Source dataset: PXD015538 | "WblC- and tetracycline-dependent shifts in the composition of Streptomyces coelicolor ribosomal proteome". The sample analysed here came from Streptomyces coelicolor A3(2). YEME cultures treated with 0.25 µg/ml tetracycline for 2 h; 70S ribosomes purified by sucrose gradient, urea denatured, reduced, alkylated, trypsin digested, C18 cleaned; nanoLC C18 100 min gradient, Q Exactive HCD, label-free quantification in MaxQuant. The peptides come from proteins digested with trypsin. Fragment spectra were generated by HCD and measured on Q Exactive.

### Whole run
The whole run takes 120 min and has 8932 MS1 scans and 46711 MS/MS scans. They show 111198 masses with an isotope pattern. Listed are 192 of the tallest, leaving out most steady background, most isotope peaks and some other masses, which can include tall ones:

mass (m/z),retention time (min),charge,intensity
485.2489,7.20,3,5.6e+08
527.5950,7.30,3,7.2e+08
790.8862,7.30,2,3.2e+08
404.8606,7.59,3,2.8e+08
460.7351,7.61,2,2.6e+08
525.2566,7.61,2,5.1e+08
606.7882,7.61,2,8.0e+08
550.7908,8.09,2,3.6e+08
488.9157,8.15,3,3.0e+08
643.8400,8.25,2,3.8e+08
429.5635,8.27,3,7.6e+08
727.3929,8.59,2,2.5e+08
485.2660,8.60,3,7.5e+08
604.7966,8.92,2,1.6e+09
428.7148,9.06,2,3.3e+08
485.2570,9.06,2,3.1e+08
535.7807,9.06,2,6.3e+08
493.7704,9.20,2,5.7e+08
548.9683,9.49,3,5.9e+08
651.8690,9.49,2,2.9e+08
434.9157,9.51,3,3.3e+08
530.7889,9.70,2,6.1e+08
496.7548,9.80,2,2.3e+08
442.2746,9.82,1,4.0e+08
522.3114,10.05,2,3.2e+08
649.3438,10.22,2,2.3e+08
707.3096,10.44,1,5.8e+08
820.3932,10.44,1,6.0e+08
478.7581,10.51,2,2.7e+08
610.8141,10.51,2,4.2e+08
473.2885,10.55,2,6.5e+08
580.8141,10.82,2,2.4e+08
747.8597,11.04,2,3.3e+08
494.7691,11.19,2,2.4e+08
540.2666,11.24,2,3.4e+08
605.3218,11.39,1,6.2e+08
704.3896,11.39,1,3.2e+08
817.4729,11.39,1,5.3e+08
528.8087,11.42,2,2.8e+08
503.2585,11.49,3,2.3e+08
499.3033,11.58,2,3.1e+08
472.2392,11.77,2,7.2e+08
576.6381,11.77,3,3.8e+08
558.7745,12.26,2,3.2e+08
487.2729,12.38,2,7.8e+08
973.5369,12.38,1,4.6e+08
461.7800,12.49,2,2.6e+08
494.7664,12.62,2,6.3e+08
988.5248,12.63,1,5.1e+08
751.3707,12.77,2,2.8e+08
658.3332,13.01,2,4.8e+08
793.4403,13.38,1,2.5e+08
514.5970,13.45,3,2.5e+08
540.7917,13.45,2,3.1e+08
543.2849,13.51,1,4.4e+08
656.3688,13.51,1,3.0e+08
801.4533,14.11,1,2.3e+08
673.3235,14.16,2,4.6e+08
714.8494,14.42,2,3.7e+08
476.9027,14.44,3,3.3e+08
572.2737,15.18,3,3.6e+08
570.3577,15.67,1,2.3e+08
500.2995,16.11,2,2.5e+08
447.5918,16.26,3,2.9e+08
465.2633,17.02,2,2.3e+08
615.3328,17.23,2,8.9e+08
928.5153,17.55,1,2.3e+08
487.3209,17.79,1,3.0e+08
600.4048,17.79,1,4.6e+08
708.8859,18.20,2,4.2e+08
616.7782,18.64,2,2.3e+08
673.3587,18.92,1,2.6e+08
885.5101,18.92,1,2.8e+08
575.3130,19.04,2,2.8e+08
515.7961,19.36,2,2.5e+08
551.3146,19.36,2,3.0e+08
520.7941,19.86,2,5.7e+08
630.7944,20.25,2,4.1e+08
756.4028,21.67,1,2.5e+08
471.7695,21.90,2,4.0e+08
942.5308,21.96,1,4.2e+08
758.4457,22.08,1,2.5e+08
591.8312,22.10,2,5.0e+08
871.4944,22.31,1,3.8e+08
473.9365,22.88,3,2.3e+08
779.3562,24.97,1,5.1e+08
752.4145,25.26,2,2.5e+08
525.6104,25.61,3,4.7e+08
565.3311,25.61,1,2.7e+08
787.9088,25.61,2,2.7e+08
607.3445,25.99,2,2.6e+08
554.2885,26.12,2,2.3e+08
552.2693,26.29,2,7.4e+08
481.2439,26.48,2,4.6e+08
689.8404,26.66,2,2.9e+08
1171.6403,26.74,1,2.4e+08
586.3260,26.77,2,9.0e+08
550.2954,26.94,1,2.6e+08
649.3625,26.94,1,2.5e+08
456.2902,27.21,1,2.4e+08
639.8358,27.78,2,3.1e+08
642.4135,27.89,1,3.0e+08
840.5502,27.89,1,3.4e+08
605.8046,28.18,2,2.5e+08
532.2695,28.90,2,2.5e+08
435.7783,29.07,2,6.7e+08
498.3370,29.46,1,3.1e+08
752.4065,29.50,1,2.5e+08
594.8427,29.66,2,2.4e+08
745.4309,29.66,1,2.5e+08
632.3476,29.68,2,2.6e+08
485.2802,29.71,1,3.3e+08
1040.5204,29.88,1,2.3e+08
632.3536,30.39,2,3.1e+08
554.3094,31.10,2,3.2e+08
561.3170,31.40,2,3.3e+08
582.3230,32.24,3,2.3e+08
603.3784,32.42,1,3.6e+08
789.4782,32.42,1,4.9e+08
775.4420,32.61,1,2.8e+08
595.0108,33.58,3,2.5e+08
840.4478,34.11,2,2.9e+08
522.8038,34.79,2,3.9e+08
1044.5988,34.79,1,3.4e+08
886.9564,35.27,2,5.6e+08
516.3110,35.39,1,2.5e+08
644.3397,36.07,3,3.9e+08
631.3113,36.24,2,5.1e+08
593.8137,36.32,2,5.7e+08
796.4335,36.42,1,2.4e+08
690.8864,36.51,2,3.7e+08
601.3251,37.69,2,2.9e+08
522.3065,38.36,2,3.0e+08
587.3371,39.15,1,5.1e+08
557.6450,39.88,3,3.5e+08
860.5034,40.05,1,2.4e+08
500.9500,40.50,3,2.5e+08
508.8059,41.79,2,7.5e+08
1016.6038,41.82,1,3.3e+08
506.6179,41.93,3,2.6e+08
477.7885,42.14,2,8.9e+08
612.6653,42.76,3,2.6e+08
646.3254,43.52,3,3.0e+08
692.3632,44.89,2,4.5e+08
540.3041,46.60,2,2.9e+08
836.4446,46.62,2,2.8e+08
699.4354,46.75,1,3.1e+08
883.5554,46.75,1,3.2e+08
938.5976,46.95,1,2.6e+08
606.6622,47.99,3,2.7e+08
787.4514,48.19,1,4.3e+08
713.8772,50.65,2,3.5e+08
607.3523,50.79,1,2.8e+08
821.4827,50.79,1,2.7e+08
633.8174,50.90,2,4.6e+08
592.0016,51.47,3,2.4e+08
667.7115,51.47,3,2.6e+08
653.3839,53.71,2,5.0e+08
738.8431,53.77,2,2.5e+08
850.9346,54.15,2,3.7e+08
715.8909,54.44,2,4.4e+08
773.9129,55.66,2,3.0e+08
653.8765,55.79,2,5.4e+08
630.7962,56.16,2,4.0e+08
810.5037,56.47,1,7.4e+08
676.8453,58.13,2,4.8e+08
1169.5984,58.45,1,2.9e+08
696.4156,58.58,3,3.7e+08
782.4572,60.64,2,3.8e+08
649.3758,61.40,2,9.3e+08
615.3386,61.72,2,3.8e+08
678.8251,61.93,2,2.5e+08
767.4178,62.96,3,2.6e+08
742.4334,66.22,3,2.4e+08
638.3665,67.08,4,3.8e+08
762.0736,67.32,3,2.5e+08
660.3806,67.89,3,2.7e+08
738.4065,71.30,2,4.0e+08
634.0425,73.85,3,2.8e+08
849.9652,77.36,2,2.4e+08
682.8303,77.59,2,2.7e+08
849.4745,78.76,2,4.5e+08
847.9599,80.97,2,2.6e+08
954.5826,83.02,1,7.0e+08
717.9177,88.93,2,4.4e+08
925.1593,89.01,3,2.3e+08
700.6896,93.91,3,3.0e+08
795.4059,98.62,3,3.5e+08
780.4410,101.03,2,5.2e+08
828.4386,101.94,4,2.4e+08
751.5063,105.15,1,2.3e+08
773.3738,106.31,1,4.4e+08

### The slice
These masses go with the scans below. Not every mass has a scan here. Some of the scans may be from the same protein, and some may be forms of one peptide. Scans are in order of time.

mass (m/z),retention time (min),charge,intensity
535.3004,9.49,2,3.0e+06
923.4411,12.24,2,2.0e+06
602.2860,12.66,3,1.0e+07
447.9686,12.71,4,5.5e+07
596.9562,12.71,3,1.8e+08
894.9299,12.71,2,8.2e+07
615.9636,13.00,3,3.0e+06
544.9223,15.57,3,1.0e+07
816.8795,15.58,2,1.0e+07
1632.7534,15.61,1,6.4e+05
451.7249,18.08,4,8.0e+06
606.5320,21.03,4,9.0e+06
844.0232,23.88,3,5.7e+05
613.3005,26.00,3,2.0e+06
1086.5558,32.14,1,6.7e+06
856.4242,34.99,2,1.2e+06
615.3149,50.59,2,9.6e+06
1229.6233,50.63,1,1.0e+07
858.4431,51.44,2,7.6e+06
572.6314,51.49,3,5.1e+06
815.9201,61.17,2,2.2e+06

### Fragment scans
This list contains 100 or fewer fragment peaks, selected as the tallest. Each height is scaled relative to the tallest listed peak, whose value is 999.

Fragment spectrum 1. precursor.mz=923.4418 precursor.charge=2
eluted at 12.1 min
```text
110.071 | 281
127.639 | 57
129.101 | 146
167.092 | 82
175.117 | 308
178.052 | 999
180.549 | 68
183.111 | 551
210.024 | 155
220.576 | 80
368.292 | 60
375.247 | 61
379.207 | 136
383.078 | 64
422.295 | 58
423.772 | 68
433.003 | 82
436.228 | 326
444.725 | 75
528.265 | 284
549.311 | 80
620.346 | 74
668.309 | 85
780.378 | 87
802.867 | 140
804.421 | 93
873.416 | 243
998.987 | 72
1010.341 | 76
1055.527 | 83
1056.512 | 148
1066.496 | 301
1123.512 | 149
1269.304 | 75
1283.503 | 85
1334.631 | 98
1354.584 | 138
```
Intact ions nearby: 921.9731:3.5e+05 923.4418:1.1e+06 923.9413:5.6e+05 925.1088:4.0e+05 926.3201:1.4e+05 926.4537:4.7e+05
Peptide: LQH(cam)IAC(cam)PAC(cam)GTYNKR, 35%
Labelled peaks: H immonium 110.07 | y1 175.12 | internal H(cam)IA 379.21 | b3 436.23 | b4 549.31 | b5 620.35 | b6 780.38 | y13++ 802.87 | y9 1066.50

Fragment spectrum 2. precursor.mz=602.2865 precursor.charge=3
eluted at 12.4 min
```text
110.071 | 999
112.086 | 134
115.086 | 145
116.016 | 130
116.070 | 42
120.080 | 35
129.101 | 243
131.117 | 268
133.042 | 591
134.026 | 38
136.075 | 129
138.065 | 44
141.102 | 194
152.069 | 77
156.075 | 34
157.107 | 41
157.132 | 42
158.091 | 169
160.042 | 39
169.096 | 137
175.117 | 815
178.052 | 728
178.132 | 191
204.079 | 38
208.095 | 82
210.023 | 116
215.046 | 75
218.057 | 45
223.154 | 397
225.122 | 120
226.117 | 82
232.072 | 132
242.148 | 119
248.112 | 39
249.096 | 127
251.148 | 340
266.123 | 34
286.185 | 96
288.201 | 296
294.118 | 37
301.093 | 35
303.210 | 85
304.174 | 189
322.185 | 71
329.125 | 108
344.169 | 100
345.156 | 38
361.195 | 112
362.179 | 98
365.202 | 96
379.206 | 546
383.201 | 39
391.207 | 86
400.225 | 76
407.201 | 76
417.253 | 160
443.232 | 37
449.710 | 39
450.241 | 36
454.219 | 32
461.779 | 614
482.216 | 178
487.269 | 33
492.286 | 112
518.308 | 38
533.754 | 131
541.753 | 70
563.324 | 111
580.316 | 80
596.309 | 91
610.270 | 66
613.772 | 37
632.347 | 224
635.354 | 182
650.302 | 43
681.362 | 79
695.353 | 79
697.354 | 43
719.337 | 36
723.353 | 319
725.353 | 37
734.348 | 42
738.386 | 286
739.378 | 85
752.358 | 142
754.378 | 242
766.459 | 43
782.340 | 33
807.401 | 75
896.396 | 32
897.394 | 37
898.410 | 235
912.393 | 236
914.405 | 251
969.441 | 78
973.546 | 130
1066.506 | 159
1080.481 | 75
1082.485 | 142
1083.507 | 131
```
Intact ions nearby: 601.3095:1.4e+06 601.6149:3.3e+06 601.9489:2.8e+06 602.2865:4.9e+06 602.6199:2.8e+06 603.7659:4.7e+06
Peptide: LQHIAC(cam)P(ox)AC(cam)GTYNKR, 90%
Labelled peaks: H immonium 110.07 | R-NH3 immonium 112.09 | C(cam) immonium 133.04 | Y immonium 136.08 | y1-H2O 157.11 | y1-NH3 158.09 | y1 175.12 | b2-NH3 225.12 | b2 242.15 | y2-NH3 286.19 | y2 303.21 | internal HIA 322.19 | internal IAC(cam) 345.16 | b3-H2O 361.20 | b6++ 362.18 | b3 379.21 | y3-NH3 400.23 | y3 417.25 | y7++ 449.71 | internal QHIA 450.24 | b8++ 454.22 | internal HIAC(cam) 482.22 | b4 492.29 | y9++ 541.75 | b5 563.32 | y4 580.32 | y5 681.36 | b6 723.35 | y6 738.39 | y13++ 782.34 | y7 898.41 | y8 969.44 | y9 1082.49

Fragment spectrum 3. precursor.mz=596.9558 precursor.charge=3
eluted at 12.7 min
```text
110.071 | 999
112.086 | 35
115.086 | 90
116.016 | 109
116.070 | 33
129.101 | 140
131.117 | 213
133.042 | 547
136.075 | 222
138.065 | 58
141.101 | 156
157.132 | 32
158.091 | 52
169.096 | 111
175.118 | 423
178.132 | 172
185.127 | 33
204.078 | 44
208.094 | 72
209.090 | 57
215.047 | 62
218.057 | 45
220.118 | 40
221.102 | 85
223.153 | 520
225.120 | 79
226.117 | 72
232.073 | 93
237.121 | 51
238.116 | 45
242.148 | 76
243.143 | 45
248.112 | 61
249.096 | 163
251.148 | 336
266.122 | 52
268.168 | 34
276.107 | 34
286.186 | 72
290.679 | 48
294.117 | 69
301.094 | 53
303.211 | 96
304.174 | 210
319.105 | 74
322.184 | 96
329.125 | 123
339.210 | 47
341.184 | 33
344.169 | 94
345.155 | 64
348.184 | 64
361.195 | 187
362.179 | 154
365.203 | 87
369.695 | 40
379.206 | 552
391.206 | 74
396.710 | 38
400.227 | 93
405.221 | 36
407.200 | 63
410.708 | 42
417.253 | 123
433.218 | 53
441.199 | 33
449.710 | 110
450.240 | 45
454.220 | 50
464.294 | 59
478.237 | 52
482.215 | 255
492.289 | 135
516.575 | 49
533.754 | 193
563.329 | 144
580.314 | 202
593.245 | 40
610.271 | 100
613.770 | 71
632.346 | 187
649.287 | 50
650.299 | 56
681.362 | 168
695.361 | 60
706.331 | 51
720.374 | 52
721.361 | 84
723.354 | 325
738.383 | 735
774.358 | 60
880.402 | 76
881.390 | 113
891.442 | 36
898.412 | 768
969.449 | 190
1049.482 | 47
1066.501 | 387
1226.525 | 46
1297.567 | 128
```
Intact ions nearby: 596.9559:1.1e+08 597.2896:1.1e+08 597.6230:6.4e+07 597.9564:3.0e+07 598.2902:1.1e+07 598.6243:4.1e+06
Against scan 2, this peptide measures about 15.99 Da lighter. Recurring here: that scan's y2, y3, y4, y5, y6, y7, y7++ and y8. Moved by the same mass, divided by the ion's charge: scan 2's y9 to 1066.50, y9++ to 533.75, y13++ to 774.36.
Peptide: LQHIAC(cam)PAC(cam)GTYNKR, 99%
Labelled peaks: H immonium 110.07 | R-NH3 immonium 112.09 | C(cam) immonium 133.04 | Y immonium 136.08 | internal PA-CO 141.10 | internal IA-CO 157.13 | y1-NH3 158.09 | internal PA 169.10 | y1 175.12 | internal IA 185.13 | internal AC(cam)-CO 204.08 | internal C(cam)G 218.06 | internal HI-CO 223.15 | b2-NH3 225.12 | internal AC(cam) 232.07 | b2 242.15 | internal NK 243.14 | internal HI 251.15 | internal QH 266.12 | y2-NH3 286.19 | internal C(cam)GT-H2O 301.09 | y2 303.21 | internal C(cam)GT 319.11 | internal HIA 322.18 | internal AC(cam)P 329.13 | y5++ 341.18 | internal IAC(cam) 345.16 | b3-H2O 361.20 | b6++ 362.18 | y6++ 369.70 | b3 379.21 | y3-NH3 400.23 | b7++ 410.71 | y3 417.25 | y7-NH3++ 441.20 | y7++ 449.71 | internal QHIA 450.24 | a4 464.29 | internal HIAC(cam) 482.22 | b4 492.29 | y13+++ 516.58 | y9++ 533.75 | b5 563.33 | y4 580.31 | y10++ 613.77 | y11++ 649.29 | y5 681.36 | a6 695.36 | b6-NH3 706.33 | y6-H2O 720.37 | y6-NH3 721.36 | b6 723.35 | y6 738.38 | y13++ 774.36 | y7-H2O 880.40 | y7-NH3 881.39 | b8 891.44 | y7 898.41 | y8 969.45 | y9-NH3 1049.48 | y9 1066.50 | y10 1226.53 | y11 1297.57

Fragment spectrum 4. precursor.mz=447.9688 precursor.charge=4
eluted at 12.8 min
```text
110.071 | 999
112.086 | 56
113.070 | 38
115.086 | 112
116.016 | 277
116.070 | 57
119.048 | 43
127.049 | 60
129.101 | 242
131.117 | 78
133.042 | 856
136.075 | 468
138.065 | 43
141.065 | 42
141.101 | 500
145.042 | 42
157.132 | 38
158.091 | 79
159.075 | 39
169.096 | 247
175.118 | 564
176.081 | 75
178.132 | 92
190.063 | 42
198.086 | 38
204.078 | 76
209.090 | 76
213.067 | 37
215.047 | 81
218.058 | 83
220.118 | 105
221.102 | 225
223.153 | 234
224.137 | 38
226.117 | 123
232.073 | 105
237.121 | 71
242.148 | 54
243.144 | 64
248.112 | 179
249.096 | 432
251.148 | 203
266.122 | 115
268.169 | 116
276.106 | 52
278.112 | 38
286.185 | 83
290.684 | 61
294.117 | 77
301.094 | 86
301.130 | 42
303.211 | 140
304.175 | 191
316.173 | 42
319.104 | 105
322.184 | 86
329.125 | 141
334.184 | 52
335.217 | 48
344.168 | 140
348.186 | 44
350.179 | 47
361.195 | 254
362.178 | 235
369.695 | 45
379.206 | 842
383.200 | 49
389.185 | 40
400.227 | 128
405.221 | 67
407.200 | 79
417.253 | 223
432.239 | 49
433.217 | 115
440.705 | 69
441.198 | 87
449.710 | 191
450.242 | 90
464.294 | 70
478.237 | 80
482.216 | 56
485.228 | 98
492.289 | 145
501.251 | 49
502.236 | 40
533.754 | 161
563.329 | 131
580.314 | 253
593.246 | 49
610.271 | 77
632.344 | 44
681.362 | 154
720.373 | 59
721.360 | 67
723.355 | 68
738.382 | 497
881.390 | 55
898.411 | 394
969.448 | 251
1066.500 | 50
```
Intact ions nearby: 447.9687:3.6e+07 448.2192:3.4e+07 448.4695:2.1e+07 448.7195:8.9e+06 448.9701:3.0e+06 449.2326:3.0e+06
Same neutral mass as scan 3, in a different charge state and at about the same time. Shared peaks include scan 3's y5, y6, y6++, y7, y7++, y8, y9 and y9++.
Peptide: LQHIAC(cam)PAC(cam)GTYNKR, 99%
Labelled peaks: H immonium 110.07 | R-NH3 immonium 112.09 | C(cam) immonium 133.04 | Y immonium 136.08 | internal GT-H2O 141.07 | internal PA-CO 141.10 | y1-NH3 158.09 | internal GT 159.08 | internal PA 169.10 | y1 175.12 | internal C(cam)G-CO 190.06 | internal AC(cam)-CO 204.08 | internal C(cam)G 218.06 | internal HI-CO 223.15 | b2-H2O 224.14 | internal AC(cam) 232.07 | b2 242.15 | internal NK 243.14 | internal HI 251.15 | internal QH 266.12 | internal YN 278.11 | y2-NH3 286.19 | internal C(cam)GT-H2O 301.09 | y2 303.21 | internal C(cam)GT 319.10 | internal HIA 322.18 | internal AC(cam)P 329.13 | b3-H2O 361.20 | b6++ 362.18 | y6++ 369.70 | b3 379.21 | y3-NH3 400.23 | y3 417.25 | y7-H2O++ 440.71 | y7-NH3++ 441.20 | y7++ 449.71 | internal QHIA 450.24 | a4 464.29 | internal HIAC(cam) 482.22 | y8++ 485.23 | b4 492.29 | y9++ 533.75 | b5 563.33 | y4 580.31 | y5 681.36 | y6-H2O 720.37 | y6-NH3 721.36 | b6 723.36 | y6 738.38 | y7-NH3 881.39 | y7 898.41 | y8 969.45 | y9 1066.50

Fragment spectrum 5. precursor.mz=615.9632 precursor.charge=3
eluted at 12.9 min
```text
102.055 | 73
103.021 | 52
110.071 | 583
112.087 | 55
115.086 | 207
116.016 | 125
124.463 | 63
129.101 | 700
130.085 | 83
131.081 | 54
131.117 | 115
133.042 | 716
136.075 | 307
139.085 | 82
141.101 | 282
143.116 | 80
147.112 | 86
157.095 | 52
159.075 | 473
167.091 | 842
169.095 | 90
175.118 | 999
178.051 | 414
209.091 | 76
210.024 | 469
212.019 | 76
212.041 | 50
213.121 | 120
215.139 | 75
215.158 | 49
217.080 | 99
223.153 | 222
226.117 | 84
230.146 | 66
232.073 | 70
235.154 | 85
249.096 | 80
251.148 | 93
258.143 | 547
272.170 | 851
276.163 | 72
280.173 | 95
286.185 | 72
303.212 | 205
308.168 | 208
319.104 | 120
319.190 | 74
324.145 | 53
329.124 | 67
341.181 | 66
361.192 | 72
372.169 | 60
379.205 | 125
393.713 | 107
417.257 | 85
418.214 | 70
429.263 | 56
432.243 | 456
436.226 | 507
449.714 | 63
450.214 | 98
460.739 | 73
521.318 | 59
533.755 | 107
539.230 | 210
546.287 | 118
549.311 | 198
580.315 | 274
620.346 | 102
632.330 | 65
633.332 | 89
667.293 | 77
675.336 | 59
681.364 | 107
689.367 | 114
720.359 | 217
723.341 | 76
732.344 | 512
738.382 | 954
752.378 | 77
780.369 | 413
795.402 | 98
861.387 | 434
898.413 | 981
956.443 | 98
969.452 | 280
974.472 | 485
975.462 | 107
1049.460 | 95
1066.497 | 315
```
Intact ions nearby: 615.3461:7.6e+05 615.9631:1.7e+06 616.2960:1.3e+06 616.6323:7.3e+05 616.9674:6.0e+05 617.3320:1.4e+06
Peptide: LQH(cam)IAC(cam)PAC(cam)GTYNKR, 40% or (cam)-LQHIAC(cam)PAC(cam)GTYNKR, 30%
Labelled peaks (best match): H immonium 110.07 | R-NH3 immonium 112.09 | C(cam) immonium 133.04 | Y immonium 136.08 | y1 175.12 | y2-NH3 286.19 | y2 303.21 | internal C(cam)GT 319.10 | internal AC(cam)P 329.12 | y5++ 341.18 | internal H(cam)IA 379.21 | y3 417.26 | b3-H2O 418.21 | b3 436.23 | y7++ 449.71 | a4 521.32 | y9++ 533.76 | b4 549.31 | y4 580.32 | b5 620.35 | y5 681.36 | y6 738.38 | a6 752.38 | b6 780.37 | y7 898.41 | y8 969.45 | y9 1066.50

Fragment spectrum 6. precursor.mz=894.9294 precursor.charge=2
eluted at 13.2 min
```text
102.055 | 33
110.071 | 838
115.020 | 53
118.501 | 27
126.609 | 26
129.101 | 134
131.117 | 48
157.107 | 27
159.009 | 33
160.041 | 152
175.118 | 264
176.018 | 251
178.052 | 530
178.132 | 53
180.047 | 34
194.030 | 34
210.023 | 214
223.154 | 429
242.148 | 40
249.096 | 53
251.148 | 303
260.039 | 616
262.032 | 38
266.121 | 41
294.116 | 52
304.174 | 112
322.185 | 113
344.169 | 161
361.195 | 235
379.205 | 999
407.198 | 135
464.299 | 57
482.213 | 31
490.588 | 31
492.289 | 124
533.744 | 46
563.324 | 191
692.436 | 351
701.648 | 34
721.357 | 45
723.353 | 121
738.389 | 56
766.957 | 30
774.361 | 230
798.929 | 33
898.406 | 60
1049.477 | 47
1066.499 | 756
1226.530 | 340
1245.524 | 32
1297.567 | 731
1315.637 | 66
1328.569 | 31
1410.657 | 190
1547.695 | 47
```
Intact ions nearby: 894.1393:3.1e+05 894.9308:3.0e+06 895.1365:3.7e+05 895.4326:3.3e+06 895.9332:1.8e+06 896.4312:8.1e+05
The same neutral mass as scan 3, in a different charge state. Shared peaks include scan 3's b6, y1, y6, y7, y9, y10, y11 and y13++.
Peptide: LQHIAC(cam)PAC(cam)GTYNKR, 99%
Labelled peaks: H immonium 110.07 | y1-H2O 157.11 | y1 175.12 | internal HI-CO 223.15 | b2 242.15 | internal HI 251.15 | internal QH 266.12 | internal HIA 322.19 | b3-H2O 361.20 | b3 379.21 | internal HIAC(cam) 482.21 | b4 492.29 | b5 563.32 | y6-NH3 721.36 | b6 723.35 | y6 738.39 | y13++ 774.36 | y7 898.41 | y9-NH3 1049.48 | y9 1066.50 | y10 1226.53 | y11 1297.57 | y12 1410.66 | y13 1547.70

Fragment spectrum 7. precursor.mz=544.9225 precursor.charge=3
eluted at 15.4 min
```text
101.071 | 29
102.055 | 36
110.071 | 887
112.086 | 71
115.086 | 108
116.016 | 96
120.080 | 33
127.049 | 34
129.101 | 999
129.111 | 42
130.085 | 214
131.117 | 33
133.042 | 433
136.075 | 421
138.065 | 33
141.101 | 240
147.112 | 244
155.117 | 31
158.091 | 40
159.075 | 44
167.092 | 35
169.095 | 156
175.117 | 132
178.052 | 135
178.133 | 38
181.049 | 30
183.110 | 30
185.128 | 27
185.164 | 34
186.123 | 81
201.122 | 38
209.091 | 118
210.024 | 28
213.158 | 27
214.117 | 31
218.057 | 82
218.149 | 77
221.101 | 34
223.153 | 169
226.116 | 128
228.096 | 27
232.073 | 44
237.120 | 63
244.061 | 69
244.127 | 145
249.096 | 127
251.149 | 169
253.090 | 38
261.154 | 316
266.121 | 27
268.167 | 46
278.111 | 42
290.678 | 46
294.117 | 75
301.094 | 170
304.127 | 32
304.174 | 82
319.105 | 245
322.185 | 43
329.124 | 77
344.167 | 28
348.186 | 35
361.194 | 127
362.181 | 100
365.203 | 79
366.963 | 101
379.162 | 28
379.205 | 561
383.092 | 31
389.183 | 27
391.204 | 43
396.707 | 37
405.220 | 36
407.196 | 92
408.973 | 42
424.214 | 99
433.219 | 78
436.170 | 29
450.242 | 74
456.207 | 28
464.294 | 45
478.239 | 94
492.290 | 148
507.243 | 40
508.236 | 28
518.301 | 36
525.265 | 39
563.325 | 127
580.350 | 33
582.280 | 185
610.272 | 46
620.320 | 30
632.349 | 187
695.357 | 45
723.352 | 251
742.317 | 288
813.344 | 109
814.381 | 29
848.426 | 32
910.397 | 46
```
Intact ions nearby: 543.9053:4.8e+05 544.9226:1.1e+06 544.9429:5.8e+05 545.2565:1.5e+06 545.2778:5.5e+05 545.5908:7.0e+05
Against scan 6, this peptide measures about 156.10 Da lighter. The peaks in common include that scan's b3, b4, b5 and b6. Shifted by that mass: that scan's y6 to 582.28 (y5 here), y7 to 742.32 (y6 here), y9 to 910.40 (y8 here).
Peptide: LQHIAC(cam)PAC(cam)GTYNK, 99%
Labelled peaks: Q immonium 101.07 | H immonium 110.07 | y1-H2O 129.10 | y1-NH3 130.09 | C(cam) immonium 133.04 | Y immonium 136.08 | internal PA-CO 141.10 | y1 147.11 | internal GT 159.08 | internal PA 169.10 | internal IA 185.13 | internal C(cam)G 218.06 | internal HI-CO 223.15 | internal AC(cam) 232.07 | y2-NH3 244.13 | internal HI 251.15 | y2 261.15 | internal QH 266.12 | internal YN 278.11 | internal C(cam)GT-H2O 301.09 | internal C(cam)GT 319.11 | internal HIA 322.19 | internal AC(cam)P 329.12 | b3-H2O 361.19 | b6++ 362.18 | b3 379.21 | y3-NH3 407.20 | y3 424.21 | internal QHIA 450.24 | a4 464.29 | b4 492.29 | y4-H2O 507.24 | y4-NH3 508.24 | y4 525.27 | b5 563.33 | y5 582.28 | a6 695.36 | b6 723.35 | y6 742.32 | y7 813.34 | y8 910.40

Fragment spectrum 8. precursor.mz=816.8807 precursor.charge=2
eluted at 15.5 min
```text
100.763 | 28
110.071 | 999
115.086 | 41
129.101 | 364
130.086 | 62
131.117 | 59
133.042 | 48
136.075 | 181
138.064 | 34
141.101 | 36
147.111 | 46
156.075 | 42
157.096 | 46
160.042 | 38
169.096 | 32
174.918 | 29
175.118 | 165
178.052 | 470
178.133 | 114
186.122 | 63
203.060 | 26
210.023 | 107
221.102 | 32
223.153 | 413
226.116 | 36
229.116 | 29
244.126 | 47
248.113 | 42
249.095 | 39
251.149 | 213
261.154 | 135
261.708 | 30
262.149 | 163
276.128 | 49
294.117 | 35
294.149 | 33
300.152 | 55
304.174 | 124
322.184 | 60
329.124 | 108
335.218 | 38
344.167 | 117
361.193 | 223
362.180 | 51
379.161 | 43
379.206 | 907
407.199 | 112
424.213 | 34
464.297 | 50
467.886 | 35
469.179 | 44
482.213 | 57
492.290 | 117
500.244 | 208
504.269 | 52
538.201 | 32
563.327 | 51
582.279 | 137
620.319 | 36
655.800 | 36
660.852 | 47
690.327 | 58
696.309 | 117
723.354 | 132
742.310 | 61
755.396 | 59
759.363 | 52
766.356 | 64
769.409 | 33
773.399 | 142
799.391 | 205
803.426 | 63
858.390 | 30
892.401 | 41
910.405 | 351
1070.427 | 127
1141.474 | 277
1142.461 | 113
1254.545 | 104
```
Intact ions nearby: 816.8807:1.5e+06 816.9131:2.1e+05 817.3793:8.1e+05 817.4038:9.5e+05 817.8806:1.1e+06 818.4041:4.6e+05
Same neutral mass as scan 7, in a different charge state and at about the same time. The peaks in common include scan 7's b5, b6, y1, y2, y3, y5, y6 and y8.
Peptide: LQHIAC(cam)PAC(cam)GTYNK, 99%
Labelled peaks: H immonium 110.07 | y1-H2O 129.10 | y1-NH3 130.09 | C(cam) immonium 133.04 | Y immonium 136.08 | internal PA-CO 141.10 | y1 147.11 | internal PA 169.10 | internal HI-CO 223.15 | y2-NH3 244.13 | internal HI 251.15 | y2 261.15 | internal HIA 322.18 | internal AC(cam)P 329.12 | b3-H2O 361.19 | b3-NH3 362.18 | b3 379.21 | y3 424.21 | a4 464.30 | internal HIAC(cam) 482.21 | b4 492.29 | b5 563.33 | y5 582.28 | y12++ 696.31 | b6 723.35 | y6 742.31 | y8-H2O 892.40 | y8 910.41 | y9 1070.43 | y10 1141.47 | y11 1254.55

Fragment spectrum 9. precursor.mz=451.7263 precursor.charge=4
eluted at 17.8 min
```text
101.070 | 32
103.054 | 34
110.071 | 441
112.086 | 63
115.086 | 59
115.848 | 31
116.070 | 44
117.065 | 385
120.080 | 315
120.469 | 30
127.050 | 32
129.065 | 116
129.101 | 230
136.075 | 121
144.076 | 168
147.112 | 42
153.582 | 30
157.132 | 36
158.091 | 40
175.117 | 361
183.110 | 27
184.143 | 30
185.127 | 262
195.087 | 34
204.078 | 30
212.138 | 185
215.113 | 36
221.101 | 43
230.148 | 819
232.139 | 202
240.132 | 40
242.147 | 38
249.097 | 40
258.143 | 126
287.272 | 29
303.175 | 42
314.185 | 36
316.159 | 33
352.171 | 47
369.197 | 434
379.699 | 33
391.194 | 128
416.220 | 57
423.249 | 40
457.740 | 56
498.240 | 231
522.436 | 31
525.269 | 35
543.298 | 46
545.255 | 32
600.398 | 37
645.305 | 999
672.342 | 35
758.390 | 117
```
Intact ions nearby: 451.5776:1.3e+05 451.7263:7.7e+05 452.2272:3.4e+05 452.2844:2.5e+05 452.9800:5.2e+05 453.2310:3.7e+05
Peptide: QSRDVTARVMEMPAGR, 90%
Labelled peaks: a1 101.07 | R-NH3 immonium 112.09 | y1-NH3 158.09 | y1 175.12 | y2-NH3 215.11 | y2 232.14 | y3 303.18 | b8++ 457.74

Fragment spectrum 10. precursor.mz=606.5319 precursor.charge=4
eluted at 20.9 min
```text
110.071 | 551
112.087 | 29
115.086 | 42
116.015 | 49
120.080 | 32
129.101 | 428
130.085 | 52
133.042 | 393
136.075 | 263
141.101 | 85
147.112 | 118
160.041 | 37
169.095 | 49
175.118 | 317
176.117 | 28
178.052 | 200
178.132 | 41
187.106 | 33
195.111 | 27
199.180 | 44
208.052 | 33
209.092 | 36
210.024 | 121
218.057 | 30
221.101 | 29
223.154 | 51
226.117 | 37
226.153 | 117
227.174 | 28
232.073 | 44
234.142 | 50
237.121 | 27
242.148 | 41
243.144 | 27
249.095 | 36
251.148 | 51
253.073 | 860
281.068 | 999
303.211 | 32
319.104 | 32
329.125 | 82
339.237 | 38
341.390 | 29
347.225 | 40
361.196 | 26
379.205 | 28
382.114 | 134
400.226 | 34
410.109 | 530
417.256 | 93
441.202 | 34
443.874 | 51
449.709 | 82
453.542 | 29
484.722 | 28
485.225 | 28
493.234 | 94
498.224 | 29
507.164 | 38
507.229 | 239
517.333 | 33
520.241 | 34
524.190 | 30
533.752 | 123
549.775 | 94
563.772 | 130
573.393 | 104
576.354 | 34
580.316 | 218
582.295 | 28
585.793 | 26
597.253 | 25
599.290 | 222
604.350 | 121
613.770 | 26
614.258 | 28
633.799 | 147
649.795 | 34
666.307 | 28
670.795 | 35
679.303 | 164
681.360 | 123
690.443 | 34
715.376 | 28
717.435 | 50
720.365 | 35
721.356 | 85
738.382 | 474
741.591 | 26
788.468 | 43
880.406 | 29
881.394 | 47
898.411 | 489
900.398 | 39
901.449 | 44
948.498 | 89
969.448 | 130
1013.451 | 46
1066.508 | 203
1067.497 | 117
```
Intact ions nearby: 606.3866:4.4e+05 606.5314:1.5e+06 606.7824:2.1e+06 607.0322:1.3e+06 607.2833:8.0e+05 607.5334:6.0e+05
Against scan 4, this peptide measures about 634.25 Da heavier. The peaks in common include that scan's y5, y6, y7, y7++, y8, y8++, y9 and y9++. Shifted by that mass, divided by the ion's charge: that scan's b3 to 1013.45 (b8 here), b6++ to 679.30 (b11++ here).
Peptide: C(pyrocam)HEPKLQHIAC(cam)PAC(cam)GTYNKR, 75%
Labelled peaks: H immonium 110.07 | R-NH3 immonium 112.09 | a1 116.02 | C(cam) immonium 133.04 | Y immonium 136.08 | internal PA-CO 141.10 | internal PA 169.10 | y1 175.12 | internal C(cam)G 218.06 | internal HI-CO 223.15 | internal PK 226.15 | internal AC(cam) 232.07 | internal LQ 242.15 | internal NK 243.14 | internal HI 251.15 | a2 253.07 | b2 281.07 | y2 303.21 | internal C(cam)GT 319.10 | internal AC(cam)P 329.13 | internal PKL 339.24 | internal LQH 379.21 | a3 382.11 | y3-NH3 400.23 | b3 410.11 | y3 417.26 | y7-NH3++ 441.20 | y7++ 449.71 | y8++ 485.23 | b8-H2O++ 498.22 | b4 507.16 | b8++ 507.23 | y9++ 533.75 | b9++ 563.77 | y4 580.32 | b10++ 599.29 | internal PKLQH 604.35 | y10++ 613.77 | b11-NH3++ 670.80 | b11++ 679.30 | y5 681.36 | internal PKLQHI 717.44 | y6-H2O 720.37 | y6-NH3 721.36 | y6 738.38 | y7-H2O 880.41 | y7-NH3 881.39 | y7 898.41 | y8 969.45 | b8 1013.45 | y9 1066.51

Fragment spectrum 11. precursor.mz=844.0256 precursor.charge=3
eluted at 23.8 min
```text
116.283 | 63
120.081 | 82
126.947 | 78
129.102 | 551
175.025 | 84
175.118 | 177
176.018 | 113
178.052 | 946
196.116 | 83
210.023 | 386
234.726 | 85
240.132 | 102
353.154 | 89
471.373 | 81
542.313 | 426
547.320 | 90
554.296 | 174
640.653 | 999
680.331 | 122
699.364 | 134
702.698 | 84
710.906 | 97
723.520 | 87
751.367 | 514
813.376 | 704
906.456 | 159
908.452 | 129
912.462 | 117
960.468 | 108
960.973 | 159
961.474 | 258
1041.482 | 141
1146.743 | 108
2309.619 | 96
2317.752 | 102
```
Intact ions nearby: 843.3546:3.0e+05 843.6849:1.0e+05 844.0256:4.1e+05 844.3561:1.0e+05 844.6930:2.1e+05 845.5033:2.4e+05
Peptide: unknown

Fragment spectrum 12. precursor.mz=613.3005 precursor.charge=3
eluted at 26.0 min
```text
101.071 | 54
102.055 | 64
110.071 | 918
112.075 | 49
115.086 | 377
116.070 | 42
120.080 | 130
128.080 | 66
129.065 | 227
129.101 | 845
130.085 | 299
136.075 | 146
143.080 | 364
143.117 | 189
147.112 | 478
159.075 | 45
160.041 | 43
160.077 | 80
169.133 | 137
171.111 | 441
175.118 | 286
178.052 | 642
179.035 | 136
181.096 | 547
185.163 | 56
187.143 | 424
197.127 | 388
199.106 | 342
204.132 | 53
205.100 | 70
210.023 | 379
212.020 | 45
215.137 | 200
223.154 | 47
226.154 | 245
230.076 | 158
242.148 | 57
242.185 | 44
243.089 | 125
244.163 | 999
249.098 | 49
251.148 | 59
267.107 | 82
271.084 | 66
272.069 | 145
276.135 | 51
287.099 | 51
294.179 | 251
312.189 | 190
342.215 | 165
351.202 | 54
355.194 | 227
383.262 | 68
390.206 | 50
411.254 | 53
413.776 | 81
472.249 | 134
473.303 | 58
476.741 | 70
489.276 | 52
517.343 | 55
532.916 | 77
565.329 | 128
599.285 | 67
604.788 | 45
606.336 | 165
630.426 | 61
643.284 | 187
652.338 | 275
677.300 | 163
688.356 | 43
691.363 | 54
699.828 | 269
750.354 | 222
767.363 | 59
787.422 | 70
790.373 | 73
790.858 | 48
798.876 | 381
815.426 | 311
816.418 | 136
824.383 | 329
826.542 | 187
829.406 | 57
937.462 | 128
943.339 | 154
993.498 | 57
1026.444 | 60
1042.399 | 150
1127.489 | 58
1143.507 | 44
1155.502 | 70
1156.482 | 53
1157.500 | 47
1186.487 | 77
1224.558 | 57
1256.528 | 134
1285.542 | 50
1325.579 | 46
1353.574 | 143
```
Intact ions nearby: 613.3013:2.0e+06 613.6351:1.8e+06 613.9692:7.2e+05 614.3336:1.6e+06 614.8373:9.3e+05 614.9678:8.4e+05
Peptide: AAVPTLVAC(cam)ERC(cam)HEPK, 99%
Labelled peaks: E immonium 102.06 | H immonium 110.07 | a2 115.09 | y1-H2O 129.10 | y1-NH3 130.09 | b2 143.08 | y1 147.11 | y2-H2O 226.15 | b3 242.15 | y2 244.16 | internal PTL-H2O 294.18 | internal PTL 312.19 | y3-H2O 355.19 | internal VPTL 411.25 | y10++ 643.28 | y11++ 699.83 | y12++ 750.35 | y13-NH3++ 790.37 | y13++ 798.88 | y9 1186.49
Probable second peptide in the scan: QC(cam)LGDYVTNR (2+), giving y1 175.12 | y3 390.21 | y4 489.28 | y5 652.34 | y6 767.36 | y7 824.38 | y8 937.46

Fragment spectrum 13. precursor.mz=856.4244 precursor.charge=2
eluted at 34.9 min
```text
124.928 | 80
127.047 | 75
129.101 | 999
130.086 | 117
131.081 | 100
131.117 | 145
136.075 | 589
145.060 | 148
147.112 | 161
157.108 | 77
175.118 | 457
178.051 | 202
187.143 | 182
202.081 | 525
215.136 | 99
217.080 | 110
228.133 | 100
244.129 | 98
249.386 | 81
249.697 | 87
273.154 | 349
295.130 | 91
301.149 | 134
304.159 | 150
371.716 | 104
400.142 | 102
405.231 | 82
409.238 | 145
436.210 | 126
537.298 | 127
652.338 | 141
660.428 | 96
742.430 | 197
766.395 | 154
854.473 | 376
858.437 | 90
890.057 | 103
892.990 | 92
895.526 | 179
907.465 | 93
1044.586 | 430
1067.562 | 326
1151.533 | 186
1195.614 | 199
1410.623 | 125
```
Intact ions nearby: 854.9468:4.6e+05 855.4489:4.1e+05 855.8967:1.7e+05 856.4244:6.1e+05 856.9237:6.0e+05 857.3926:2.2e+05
Peptide: SGGVSEGASTLTQQYVK, 99%
Labelled peaks: b2-H2O 127.05 | y1-H2O 129.10 | y1-NH3 130.09 | Y immonium 136.08 | b2 145.06 | y1 147.11 | b3 202.08 | internal GVS 244.13 | a4 273.15 | b4 301.15 | y3 409.24 | y4 537.30 | y6 766.40 | y9 1067.56 | y11 1195.61

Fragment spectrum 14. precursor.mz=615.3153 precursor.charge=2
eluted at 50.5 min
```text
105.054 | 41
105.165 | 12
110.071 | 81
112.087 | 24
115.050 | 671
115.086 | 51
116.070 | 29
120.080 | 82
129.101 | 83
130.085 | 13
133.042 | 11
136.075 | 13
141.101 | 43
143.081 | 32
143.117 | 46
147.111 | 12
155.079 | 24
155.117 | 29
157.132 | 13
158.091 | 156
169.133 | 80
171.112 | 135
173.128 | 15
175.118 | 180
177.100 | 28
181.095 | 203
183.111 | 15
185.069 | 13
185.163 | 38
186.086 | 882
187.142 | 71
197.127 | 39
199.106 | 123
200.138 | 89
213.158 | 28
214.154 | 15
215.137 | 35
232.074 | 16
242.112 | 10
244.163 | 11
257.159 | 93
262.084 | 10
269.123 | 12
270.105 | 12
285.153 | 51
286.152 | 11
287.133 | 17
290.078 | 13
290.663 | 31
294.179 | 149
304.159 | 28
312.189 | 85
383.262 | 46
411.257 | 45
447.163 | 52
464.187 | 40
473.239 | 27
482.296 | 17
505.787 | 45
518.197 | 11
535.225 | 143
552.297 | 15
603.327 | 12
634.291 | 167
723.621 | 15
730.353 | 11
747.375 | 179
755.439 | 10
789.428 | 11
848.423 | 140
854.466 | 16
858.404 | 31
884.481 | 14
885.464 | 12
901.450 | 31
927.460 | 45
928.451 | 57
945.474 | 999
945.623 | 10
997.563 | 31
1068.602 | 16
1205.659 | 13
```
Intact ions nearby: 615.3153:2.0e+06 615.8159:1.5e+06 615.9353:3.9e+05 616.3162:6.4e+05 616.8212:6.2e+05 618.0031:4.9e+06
Peptide: (carb)-AAVPTLVAC(cam)ER, 85%
Labelled peaks: R-NH3 immonium 112.09 | b1 115.05 | C(cam) immonium 133.04 | internal AV-CO 143.12 | a2 158.09 | internal VP-CO 169.13 | internal AV 171.11 | y1 175.12 | internal PT-H2O 181.10 | internal LV-CO 185.16 | b2 186.09 | internal TL-CO 187.14 | internal VP 197.13 | internal PT 199.11 | internal LV 213.16 | internal TL 215.14 | internal AC(cam) 232.07 | a3 257.16 | internal C(cam)E-CO 262.08 | b3 285.15 | y2-H2O 286.15 | y2-NH3 287.13 | internal C(cam)E 290.08 | internal PTL-H2O 294.18 | y2 304.16 | internal PTL 312.19 | internal VPTL 411.26 | y3-NH3 447.16 | y3 464.19 | y8++ 473.24 | internal PTLVA 482.30 | y4-NH3 518.20 | y4 535.23 | y5 634.29 | y6-NH3 730.35 | y6 747.38 | y7 848.42 | y8-H2O 927.46 | y8-NH3 928.45 | y8 945.47

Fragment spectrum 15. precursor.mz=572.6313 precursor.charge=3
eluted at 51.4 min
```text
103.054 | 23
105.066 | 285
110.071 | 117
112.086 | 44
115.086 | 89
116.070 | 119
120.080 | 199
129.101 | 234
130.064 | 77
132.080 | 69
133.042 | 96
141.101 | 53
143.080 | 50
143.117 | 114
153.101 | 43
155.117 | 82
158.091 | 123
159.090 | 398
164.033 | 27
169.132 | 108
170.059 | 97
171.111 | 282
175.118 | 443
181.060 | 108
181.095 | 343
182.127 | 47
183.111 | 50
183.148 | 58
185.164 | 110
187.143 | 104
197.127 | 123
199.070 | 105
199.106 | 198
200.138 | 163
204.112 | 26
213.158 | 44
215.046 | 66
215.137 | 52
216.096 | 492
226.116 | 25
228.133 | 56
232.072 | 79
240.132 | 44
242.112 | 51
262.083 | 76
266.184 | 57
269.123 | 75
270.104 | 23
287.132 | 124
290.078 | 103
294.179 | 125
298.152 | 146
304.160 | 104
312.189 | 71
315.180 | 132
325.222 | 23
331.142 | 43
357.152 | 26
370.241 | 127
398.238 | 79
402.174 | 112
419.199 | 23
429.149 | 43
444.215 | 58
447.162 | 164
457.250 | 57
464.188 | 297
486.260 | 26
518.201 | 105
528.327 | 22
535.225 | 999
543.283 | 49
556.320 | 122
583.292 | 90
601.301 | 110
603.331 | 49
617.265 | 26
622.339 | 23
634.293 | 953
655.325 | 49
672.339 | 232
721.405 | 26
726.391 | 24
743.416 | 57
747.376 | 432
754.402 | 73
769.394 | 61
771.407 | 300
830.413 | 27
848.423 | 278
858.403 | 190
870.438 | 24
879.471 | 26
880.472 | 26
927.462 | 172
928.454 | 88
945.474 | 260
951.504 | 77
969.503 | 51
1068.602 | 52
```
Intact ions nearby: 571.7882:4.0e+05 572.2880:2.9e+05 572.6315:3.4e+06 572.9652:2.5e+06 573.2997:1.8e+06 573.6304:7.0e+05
Compared with scan 14, the neutral mass is about 486.26 Da heavier. The peaks in common include that scan's y1, y2, y3, y4, y5, y6, y7 and y8. Shifted by that mass: scan 14's b1 to 601.30 (b5 here), b2 to 672.34 (b6 here), b3 to 771.41 (b7 here).
Peptide: SQWKAAVPTLVAC(cam)ER, 99%
Labelled peaks: R-NH3 immonium 112.09 | internal AA-CO 115.09 | C(cam) immonium 133.04 | internal AA 143.08 | internal AV-CO 143.12 | y1-NH3 158.09 | W immonium 159.09 | internal VP-CO 169.13 | internal AV 171.11 | y1 175.12 | internal PT-H2O 181.10 | internal LV-CO 185.16 | internal TL-CO 187.14 | internal VP 197.13 | b2-NH3 199.07 | internal PT 199.11 | internal KA 200.14 | internal LV 213.16 | internal TL 215.14 | b2 216.10 | internal AC(cam) 232.07 | internal C(cam)E-CO 262.08 | y2-NH3 287.13 | internal C(cam)E 290.08 | internal PTL-H2O 294.18 | y2 304.16 | internal PTL 312.19 | internal WK 315.18 | internal VAC(cam) 331.14 | internal KAAV 370.24 | b3 402.17 | y3-NH3 447.16 | internal WKAA 457.25 | y3 464.19 | y4-NH3 518.20 | y4 535.23 | b5-H2O 583.29 | b5 601.30 | y5-NH3 617.27 | y5 634.29 | b6 672.34 | a7 743.42 | y6 747.38 | b7 771.41 | y7-H2O 830.41 | y7 848.42 | y8-H2O 927.46 | y8-NH3 928.45 | y8 945.47 | b9-H2O 951.50 | b9 969.50

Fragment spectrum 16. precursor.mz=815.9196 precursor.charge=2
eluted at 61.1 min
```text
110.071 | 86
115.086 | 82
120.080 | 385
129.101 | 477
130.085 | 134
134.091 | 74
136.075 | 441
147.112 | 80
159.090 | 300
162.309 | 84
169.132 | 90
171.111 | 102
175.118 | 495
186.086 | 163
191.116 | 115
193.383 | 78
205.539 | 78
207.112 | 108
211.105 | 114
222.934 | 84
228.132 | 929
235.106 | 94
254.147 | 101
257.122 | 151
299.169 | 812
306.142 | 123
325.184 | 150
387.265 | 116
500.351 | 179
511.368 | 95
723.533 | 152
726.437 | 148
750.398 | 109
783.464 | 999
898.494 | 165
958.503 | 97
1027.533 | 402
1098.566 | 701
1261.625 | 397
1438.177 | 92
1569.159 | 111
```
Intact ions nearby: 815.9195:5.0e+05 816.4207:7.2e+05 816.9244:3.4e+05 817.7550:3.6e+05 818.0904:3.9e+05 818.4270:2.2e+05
Peptide: LNAAYAEDGPELLVR, 99%
Labelled peaks: Y immonium 136.08 | y1 175.12 | internal NA 186.09 | internal AY-CO 207.11 | b2-NH3 211.11 | b2 228.13 | internal AY 235.11 | internal NAA 257.12 | b3 299.17 | internal AAY 306.14 | y3 387.27 | y4 500.35 | y6 726.44 | y7 783.46 | y8 898.49 | y9 1027.53 | y10 1098.57 | y11 1261.63

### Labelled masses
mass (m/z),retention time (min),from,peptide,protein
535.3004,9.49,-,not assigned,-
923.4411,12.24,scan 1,LQH(cam)IAC(cam)PAC(cam)GTYNKR (only a guess),"rpmF1, if the peptide is right"
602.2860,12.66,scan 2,LQHIAC(cam)P(ox)AC(cam)GTYNKR,rpmF1
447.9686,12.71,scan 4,LQHIAC(cam)PAC(cam)GTYNKR,rpmF1
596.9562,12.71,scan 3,LQHIAC(cam)PAC(cam)GTYNKR,rpmF1
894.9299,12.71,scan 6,LQHIAC(cam)PAC(cam)GTYNKR,rpmF1
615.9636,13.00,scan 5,LQH(cam)IAC(cam)PAC(cam)GTYNKR (only a guess),"rpmF1, if the peptide is right"
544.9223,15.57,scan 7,LQHIAC(cam)PAC(cam)GTYNK,rpmF1
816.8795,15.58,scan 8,LQHIAC(cam)PAC(cam)GTYNK,rpmF1
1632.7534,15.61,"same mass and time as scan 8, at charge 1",LQHIAC(cam)PAC(cam)GTYNK,rpmF1
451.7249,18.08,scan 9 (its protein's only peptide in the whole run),QSRDVTARVMEMPAGR,Integral membrane protein (Q9K4J8) (rests on one peptide)
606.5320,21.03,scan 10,C(pyrocam)HEPKLQHIAC(cam)PAC(cam)GTYNKR (uncertain),"rpmF1, if the peptide is right"
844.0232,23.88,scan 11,not assigned,-
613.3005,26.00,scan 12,AAVPTLVAC(cam)ERC(cam)HEPK,rpmF1
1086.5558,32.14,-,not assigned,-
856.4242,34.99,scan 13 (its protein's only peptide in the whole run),SGGVSEGASTLTQQYVK,Transpeptidase (Q8CJW2) (rests on one peptide)
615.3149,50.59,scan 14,(carb)-AAVPTLVAC(cam)ER,rpmF1
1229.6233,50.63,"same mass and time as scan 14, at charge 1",(carb)-AAVPTLVAC(cam)ER,rpmF1
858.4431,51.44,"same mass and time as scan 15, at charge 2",SQWKAAVPTLVAC(cam)ER,rpmF1
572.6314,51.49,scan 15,SQWKAAVPTLVAC(cam)ER,rpmF1
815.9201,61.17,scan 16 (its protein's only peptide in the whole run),LNAAYAEDGPELLVR,Membrane protein (Q93J54) (rests on one peptide)

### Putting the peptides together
- Scans 2, 3, 4, 6, 7, 8, 12, 14 and 15: 5 peptides of Large ribosomal subunit protein bL32A (rpmF1, Q9ZBQ8). These scans cover residues 18-52 of its 57 residues. Scans 1, 5 and 10 may belong here too.